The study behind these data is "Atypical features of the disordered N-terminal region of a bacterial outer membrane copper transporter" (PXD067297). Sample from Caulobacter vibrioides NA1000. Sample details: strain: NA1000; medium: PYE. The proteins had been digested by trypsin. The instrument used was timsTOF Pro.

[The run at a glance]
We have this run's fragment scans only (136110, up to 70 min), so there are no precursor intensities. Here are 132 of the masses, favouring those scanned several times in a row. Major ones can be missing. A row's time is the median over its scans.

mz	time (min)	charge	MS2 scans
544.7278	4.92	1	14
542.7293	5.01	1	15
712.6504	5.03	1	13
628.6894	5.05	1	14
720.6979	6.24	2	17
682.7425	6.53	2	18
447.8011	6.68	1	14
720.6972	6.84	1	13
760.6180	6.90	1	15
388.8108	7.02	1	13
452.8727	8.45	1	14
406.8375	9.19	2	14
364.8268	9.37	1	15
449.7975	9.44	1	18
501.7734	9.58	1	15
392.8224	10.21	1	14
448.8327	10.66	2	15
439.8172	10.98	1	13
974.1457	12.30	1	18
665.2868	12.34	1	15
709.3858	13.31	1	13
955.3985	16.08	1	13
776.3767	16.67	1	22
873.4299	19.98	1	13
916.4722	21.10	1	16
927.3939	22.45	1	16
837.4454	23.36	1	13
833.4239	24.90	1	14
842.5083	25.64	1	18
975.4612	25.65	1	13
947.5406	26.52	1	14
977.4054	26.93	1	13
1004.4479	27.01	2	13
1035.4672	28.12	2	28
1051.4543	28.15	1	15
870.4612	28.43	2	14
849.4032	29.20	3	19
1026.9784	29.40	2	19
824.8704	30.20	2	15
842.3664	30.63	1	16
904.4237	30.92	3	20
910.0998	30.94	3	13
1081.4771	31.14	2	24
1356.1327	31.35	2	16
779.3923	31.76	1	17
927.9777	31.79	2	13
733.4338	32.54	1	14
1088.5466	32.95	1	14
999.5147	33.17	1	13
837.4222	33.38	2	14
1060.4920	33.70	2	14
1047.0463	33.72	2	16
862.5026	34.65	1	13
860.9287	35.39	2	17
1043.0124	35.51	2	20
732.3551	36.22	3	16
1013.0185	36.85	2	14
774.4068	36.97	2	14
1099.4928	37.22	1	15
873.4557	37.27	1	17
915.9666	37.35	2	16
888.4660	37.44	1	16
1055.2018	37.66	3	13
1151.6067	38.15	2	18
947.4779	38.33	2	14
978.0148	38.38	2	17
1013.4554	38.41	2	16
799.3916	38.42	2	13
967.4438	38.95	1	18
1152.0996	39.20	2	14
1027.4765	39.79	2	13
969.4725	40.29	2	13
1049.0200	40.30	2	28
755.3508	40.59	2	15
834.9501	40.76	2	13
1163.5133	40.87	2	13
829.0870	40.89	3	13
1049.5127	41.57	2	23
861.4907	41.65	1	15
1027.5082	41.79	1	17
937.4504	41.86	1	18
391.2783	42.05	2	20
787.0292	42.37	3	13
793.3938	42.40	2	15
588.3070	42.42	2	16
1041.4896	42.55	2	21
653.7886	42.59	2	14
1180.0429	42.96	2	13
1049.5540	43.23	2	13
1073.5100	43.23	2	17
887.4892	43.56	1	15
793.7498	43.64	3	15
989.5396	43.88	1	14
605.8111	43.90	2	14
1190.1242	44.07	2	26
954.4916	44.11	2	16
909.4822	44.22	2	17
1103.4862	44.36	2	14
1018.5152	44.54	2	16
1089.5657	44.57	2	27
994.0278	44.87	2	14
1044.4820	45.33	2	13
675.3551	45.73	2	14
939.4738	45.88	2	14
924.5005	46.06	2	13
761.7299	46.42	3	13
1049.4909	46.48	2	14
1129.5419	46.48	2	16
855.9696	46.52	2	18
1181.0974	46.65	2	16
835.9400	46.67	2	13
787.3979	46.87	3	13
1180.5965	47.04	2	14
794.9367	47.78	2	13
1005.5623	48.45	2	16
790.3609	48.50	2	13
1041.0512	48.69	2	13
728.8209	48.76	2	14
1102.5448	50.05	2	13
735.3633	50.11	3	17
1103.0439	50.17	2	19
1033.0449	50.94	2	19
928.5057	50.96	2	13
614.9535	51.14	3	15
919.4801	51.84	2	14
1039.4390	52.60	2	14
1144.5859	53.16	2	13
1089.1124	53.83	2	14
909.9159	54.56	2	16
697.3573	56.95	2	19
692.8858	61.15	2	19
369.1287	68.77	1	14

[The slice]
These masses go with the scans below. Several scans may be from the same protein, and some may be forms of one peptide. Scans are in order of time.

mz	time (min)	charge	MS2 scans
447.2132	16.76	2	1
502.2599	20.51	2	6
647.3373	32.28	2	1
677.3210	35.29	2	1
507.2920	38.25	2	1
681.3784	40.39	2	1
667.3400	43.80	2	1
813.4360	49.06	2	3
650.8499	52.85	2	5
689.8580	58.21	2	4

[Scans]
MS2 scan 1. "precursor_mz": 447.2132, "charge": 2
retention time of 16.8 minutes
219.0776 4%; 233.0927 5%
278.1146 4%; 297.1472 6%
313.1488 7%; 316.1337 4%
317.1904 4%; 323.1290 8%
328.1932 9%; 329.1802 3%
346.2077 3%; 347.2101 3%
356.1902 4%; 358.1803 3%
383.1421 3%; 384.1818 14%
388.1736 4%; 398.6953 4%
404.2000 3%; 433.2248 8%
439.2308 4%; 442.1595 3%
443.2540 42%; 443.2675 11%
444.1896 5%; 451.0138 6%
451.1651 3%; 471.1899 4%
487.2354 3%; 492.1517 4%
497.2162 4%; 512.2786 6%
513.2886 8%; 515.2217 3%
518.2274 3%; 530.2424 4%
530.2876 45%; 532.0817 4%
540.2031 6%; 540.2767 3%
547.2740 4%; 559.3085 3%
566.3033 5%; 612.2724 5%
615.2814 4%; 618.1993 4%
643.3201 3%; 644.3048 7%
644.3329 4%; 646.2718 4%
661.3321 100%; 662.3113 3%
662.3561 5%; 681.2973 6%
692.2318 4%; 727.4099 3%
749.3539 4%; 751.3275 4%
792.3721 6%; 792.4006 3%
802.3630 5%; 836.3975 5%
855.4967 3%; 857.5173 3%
Sequences that fit: {"TMMSPQAK": "99%"}
Explained peaks:
| m/z | ion |
|---|---|
| 346.2077 | y3 +QAK |
| 443.2675 | y4 +P |
| 530.2876 | y5 +S |
| 661.3321 | y6 +M |
| 792.3721 | y7 +M |
| 233.0927 | b2 +TM |
| 451.1651 | b4 +MS |
| 329.1802 | y3-NH3 |
| 512.2786 | y5-H2O |
| 643.3201 | y6-H2O |
| 644.3048 | y6-NH3 |
| 388.1736 | y7-NH3^2 |
| 219.0776 | int MS |
| 313.1488 | int SPQ |
| 316.1337 | int MSP |
| 444.1896 | int MSPQ |

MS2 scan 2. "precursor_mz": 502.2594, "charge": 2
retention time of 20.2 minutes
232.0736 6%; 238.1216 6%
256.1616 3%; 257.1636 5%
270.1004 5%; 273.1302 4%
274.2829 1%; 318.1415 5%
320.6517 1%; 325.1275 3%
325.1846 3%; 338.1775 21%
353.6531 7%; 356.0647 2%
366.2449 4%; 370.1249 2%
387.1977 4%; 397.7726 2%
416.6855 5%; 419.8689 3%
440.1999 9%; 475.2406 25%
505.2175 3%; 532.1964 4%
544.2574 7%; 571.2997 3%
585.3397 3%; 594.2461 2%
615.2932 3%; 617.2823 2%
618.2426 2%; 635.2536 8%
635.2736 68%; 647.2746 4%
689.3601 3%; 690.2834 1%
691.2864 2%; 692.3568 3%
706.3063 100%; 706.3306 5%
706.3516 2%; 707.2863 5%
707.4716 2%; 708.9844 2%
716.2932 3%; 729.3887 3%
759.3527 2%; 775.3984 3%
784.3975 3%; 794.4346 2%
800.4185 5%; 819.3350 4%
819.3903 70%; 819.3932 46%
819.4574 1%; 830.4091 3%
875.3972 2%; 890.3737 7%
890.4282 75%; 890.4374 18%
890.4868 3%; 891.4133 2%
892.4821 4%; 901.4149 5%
Sequences that fit: {"IALAC[Carbamidomethyl]HYR": "99%"}
Explained peaks:
| m/z | ion |
|---|---|
| 338.1775 | y2 +YR |
| 475.2406 | y3 +H |
| 635.2736 | y4 +C[Carbamidomethyl] |
| 318.1415 | y4^2 |
| 706.3063 | y5 +A |
| 353.6531 | y5^2 |
| 819.3932 | y6 +L |
| 890.4282 | y7 +A |
| 618.2426 | y4-NH3 |
| 232.0736 | int AC[Carbamidomethyl] |
| 532.1964 | int AC[Carbamidomethyl]HY |

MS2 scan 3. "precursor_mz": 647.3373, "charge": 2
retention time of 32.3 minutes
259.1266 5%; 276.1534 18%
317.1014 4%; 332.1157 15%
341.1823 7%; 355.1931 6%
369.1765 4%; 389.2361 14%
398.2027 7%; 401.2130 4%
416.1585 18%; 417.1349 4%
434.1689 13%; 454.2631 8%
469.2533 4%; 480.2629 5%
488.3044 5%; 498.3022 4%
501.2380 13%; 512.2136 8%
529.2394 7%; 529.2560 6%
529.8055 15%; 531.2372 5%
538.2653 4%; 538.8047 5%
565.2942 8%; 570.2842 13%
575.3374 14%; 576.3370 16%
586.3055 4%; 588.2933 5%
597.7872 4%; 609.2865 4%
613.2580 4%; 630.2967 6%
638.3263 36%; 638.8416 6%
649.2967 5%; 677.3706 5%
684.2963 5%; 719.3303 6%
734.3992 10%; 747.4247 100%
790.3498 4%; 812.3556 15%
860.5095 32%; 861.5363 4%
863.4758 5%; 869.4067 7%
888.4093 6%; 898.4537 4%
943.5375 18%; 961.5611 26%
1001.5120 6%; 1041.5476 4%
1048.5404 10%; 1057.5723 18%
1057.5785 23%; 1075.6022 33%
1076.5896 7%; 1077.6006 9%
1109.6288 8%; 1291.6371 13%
Sequences that fit: {"SMNTLTASVIKE": "99%"}
Explained peaks:
| m/z | ion |
|---|---|
| 276.1534 | y2 +KE |
| 389.2361 | y3 +I |
| 488.3044 | y4 +V |
| 575.3374 | y5 +S |
| 747.4247 | y7 +TA |
| 860.5095 | y8 +L |
| 961.5611 | y9 +T |
| 1075.6022 | y10 +N |
| 434.1689 | b4 |
| 719.3303 | b7 +LTA |
| 259.1266 | y2-NH3 |
| 943.5375 | y9-H2O |
| 1057.5785 | y10-H2O |
| 416.1585 | b4-H2O |
| 529.2394 | b5-H2O |
| 630.2967 | b6-H2O |
| 888.4093 | b9-NH3 |
| 1001.5120 | b10-NH3 |
| 565.2942 | b11-NH3^2 |
| 638.3263 | precursor-H2O^2 |

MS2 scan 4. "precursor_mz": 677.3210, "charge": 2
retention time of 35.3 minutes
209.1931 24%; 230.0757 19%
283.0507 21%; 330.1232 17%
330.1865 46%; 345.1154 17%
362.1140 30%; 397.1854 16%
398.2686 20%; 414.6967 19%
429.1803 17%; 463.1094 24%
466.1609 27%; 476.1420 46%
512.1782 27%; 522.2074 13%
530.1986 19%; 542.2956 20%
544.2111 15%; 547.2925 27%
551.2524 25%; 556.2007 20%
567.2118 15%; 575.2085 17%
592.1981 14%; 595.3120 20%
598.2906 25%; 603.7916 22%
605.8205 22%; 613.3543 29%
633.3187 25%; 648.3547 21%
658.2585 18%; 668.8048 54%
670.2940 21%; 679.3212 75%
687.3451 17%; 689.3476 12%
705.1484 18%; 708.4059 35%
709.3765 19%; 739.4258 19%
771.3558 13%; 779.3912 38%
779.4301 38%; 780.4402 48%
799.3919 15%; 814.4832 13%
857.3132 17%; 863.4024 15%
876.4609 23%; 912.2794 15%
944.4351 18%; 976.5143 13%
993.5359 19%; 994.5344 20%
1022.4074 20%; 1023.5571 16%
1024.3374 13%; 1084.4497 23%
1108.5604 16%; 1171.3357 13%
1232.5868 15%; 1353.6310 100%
Sequences that fit: {"MNDDVALDLGYK": "99%"}
Explained peaks:
| m/z | ion |
|---|---|
| 595.3120 | y5 |
| 708.4059 | y6 +L |
| 779.4301 | y7 +A |
| 993.5359 | y9 +DV |
| 1108.5604 | y10 +D |
| 476.1420 | b4 |
| 575.2085 | b5 +V |
| 976.5143 | y9-NH3 |
| 668.8048 | precursor-NH3^2 |
| 994.5344 | y9 isotope |

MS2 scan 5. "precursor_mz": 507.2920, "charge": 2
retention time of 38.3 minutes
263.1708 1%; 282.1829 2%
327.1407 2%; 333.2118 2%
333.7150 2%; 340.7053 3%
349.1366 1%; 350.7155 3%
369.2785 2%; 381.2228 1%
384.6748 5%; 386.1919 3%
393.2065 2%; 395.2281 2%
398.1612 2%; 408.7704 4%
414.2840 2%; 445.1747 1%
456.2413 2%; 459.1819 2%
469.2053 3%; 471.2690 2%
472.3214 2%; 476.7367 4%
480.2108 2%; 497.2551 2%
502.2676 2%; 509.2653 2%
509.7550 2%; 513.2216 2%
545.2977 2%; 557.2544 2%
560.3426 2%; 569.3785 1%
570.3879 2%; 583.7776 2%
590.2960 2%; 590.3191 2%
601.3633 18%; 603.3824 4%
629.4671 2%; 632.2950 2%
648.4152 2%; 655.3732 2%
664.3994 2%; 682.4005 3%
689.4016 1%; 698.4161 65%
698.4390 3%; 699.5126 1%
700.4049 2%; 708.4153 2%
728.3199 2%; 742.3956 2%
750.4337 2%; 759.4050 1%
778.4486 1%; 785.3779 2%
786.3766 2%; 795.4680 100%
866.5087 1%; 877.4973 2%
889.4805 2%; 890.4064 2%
Sequences that fit: {"FAPPALLRE": "90%"}
Explained peaks:
| m/z | ion |
|---|---|
| 601.3633 | y5 |
| 698.4161 | y6 +P |
| 795.4680 | y7 +P |
| 866.5087 | b8 |
| 340.7053 | y6-H2O^2 |
| 778.4486 | y7-NH3 |
| 282.1829 | int PAL |
| 648.4152 | int PPALLR |

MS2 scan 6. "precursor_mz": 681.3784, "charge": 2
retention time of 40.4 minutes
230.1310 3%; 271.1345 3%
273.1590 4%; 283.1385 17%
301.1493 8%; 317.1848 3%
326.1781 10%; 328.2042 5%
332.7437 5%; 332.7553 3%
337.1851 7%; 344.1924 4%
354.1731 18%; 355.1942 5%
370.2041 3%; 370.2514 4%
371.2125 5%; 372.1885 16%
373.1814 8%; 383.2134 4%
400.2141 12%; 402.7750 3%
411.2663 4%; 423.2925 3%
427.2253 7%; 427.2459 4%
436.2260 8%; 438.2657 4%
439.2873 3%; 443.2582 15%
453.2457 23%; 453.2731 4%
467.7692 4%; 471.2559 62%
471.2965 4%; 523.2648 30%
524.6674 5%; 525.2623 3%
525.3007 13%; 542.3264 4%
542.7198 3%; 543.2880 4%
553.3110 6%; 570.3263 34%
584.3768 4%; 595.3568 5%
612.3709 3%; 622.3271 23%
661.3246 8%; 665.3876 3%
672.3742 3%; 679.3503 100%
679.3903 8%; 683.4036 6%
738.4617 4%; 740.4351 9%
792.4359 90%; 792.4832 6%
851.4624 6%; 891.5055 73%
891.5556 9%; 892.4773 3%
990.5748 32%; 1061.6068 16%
Sequences that fit: unidentified

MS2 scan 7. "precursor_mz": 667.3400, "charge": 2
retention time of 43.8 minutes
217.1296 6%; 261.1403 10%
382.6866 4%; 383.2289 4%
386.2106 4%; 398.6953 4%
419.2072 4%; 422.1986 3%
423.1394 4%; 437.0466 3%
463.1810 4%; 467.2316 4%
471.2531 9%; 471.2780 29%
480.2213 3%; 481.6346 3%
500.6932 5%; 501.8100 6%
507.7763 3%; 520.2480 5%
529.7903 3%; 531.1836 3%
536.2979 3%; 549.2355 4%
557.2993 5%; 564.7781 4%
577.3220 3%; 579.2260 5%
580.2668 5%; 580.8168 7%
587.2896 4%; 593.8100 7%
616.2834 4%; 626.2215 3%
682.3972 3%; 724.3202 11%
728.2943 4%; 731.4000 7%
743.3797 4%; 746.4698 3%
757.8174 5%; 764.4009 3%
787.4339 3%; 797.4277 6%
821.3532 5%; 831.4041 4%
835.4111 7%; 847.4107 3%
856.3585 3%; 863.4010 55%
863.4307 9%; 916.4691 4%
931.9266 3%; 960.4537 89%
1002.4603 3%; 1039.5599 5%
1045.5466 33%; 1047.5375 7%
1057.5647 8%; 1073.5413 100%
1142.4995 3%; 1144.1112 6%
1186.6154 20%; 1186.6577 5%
Sequences that fit: {"FEDRPFAPIIE": "95%"}
Explained peaks:
| m/z | ion |
|---|---|
| 261.1403 | y2 +IE |
| 471.2780 | y4 +PI |
| 1057.5647 | y9 |
| 863.4010 | b7 |
| 960.4537 | b8 +P |
| 1073.5413 | b9 +I |
| 1186.6154 | b10 +I |
| 593.8100 | b10^2 |
| 1039.5599 | y9-H2O |
| 1045.5466 | a9 |

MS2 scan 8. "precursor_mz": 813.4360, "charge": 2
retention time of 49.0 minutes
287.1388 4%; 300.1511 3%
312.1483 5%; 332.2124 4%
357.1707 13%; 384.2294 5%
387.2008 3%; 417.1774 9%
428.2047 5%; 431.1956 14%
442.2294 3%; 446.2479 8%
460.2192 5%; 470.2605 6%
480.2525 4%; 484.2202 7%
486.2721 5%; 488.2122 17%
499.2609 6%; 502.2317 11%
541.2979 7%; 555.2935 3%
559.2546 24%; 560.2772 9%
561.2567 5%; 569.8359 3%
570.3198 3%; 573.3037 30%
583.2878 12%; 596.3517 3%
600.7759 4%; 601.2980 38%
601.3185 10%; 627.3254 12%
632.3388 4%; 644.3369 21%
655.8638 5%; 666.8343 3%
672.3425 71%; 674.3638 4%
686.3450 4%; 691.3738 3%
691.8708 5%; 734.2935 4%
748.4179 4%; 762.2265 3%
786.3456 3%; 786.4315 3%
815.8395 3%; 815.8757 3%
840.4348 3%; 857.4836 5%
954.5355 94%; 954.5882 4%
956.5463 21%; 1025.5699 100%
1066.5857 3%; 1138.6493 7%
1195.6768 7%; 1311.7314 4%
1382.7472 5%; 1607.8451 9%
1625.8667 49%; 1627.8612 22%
Sequences that fit: {"MLADGIAPAIIDNVGR": "99%"}
Explained peaks:
| m/z | ion |
|---|---|
| 560.2772 | y5 |
| 786.4315 | y7 +II |
| 857.4836 | y8 +A |
| 954.5355 | y9 +P |
| 1025.5699 | y10 +A |
| 1138.6493 | y11 +I |
| 569.8359 | y11^2 |
| 1195.6768 | y12 +G |
| 655.8638 | y13^2 +D |
| 691.3738 | y14^2 +A |
| 431.1956 | b4 |
| 488.2122 | b5 +G |
| 601.2980 | b6 +I |
| 672.3425 | b7 +A |
| 840.4348 | b9 +PA |
| 1066.5857 | b11 +II |
| 583.2878 | b6-H2O |
| 460.2192 | a5 |
| 573.3037 | a6 |
| 1625.8667 | precursor |
| 442.2294 | int IDNV |

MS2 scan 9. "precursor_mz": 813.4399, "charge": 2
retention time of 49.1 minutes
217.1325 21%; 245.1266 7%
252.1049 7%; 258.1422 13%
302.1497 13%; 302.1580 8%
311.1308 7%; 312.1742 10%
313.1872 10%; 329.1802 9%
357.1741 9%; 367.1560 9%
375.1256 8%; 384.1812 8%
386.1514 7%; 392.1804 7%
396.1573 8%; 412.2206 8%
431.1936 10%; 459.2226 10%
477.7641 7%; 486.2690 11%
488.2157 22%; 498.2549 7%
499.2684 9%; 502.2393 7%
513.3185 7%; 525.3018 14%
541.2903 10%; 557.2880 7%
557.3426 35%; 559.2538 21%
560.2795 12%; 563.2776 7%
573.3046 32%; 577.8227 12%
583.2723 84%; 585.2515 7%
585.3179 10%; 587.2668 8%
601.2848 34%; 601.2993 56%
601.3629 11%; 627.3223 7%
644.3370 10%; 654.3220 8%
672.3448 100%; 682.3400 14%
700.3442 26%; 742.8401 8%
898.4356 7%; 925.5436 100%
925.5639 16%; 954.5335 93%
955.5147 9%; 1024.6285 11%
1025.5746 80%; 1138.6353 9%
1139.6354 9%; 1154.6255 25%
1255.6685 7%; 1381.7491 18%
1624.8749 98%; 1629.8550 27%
Same precursor as scan 8 and at about the same time. Shared peaks include scan 8's b4, b5, b6, b7, y5, y9, y10 and y11.
Sequences that fit: {"MLADGIAPAIIDNVGR": "80%"}
Explained peaks:
| m/z | ion |
|---|---|
| 560.2795 | y5 |
| 954.5335 | y9 |
| 477.7641 | y9^2 |
| 1025.5746 | y10 +A |
| 1138.6353 | y11 +I |
| 1381.7491 | y14 +ADG |
| 431.1936 | b4 |
| 488.2157 | b5 +G |
| 601.2993 | b6 +I |
| 672.3448 | b7 +A |
| 654.3220 | b7-H2O |
| 573.3046 | a6 |
| 644.3370 | a7 |
| 357.1741 | int LADG |
| 1139.6354 | y11 isotope |

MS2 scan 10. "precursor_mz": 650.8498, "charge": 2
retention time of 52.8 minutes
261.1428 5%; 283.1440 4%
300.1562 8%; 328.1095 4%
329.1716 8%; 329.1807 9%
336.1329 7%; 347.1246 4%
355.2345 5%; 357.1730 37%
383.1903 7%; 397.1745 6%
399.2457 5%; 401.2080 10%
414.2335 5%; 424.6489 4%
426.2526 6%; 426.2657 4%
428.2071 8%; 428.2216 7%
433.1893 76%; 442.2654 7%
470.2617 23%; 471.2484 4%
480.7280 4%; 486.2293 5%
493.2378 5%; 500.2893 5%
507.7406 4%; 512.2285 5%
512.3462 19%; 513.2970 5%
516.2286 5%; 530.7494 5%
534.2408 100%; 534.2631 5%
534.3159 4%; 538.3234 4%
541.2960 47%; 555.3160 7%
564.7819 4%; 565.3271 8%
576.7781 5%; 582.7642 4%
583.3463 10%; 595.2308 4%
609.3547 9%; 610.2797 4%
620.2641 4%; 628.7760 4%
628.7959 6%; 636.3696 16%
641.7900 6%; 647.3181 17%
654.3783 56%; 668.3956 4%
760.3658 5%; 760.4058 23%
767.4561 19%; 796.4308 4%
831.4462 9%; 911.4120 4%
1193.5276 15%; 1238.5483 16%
Sequences that fit: {"ADAVLALITPTTD": "99%"}
Explained peaks:
| m/z | ion |
|---|---|
| 433.1893 | y4 |
| 534.2408 | y5 +T |
| 647.3181 | y6 +I |
| 760.4058 | y7 +L |
| 831.4462 | y8 +A |
| 357.1730 | b4 |
| 470.2617 | b5 +L |
| 541.2960 | b6 +A |
| 654.3783 | b7 +L |
| 767.4561 | b8 +I |
| 516.2286 | y5-H2O |
| 636.3696 | b7-H2O |
| 329.1807 | a4 |
| 442.2654 | a5 |
| 513.2970 | a6 |
| 300.1562 | int TPT |
| 355.2345 | int AVLA |

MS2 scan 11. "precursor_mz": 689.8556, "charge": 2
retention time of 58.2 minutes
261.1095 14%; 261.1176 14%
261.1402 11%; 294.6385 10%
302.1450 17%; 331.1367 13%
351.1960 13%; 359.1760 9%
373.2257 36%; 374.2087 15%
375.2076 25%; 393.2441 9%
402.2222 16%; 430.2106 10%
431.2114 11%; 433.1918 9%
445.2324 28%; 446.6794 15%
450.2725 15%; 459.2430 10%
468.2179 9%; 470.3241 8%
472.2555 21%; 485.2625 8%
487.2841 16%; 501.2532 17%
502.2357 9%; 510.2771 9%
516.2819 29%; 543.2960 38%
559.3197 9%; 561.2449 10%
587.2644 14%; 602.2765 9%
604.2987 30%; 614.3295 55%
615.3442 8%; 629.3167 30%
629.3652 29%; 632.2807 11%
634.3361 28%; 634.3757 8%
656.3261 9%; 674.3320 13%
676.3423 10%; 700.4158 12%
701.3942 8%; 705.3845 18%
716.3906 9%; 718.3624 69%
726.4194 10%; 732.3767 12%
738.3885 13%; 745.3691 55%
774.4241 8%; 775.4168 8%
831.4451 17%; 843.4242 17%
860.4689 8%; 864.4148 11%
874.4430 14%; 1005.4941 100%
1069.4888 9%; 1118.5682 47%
Sequences that fit: {"LMGVMAAAPYLLE": "60%"}
Explained peaks:
| m/z | ion |
|---|---|
| 261.1402 | y2 +LE |
| 634.3361 | y5 +PYL |
| 705.3845 | y6 +A |
| 674.3320 | b7 |
| 745.3691 | b8 +A |
| 1005.4941 | b10 +PY |
| 1118.5682 | b11 +L |
| 656.3261 | b7-H2O |

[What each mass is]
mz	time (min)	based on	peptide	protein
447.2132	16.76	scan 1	TMMSPQAK	Multifunctional fatty acid oxidation complex subunit alpha FadJ (A0A0H3C4F3)
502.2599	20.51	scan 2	IALAC[Carbamidomethyl]HYR	Multifunctional fatty acid oxidation complex subunit alpha FadJ (A0A0H3C4F3)
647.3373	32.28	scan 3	SMNTLTASVIKE	Multifunctional fatty acid oxidation complex subunit alpha FadJ (A0A0H3C4F3)
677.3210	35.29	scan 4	MNDDVALDLGYK	Multifunctional fatty acid oxidation complex subunit alpha FadJ (A0A0H3C4F3)
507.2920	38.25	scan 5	FAPPALLRE	Multifunctional fatty acid oxidation complex subunit alpha FadJ (A0A0H3C4F3)
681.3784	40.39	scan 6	unknown	-
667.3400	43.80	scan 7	FEDRPFAPIIE	Multifunctional fatty acid oxidation complex subunit alpha FadJ (A0A0H3C4F3)
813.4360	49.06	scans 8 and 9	MLADGIAPAIIDNVGR	Multifunctional fatty acid oxidation complex subunit alpha FadJ (A0A0H3C4F3)
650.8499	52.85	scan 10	ADAVLALITPTTD	Multifunctional fatty acid oxidation complex subunit alpha FadJ (A0A0H3C4F3)
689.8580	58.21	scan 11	LMGVMAAAPYLLE (uncertain)	Multifunctional fatty acid oxidation complex subunit alpha FadJ (A0A0H3C4F3), if the peptide is right

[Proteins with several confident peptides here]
- Scans 1, 2, 3, 4, 5, 7, 8 and 10: 8 peptides of Multifunctional fatty acid oxidation complex subunit alpha FadJ (CCNA_00074, A0A0H3C4F3). These scans cover residues 24-35, 127-134, 288-295, 384-396, 523-538, 549-560, 573-583 and 705-713 of its 733 residues. Scans 9 and 11 may belong here too.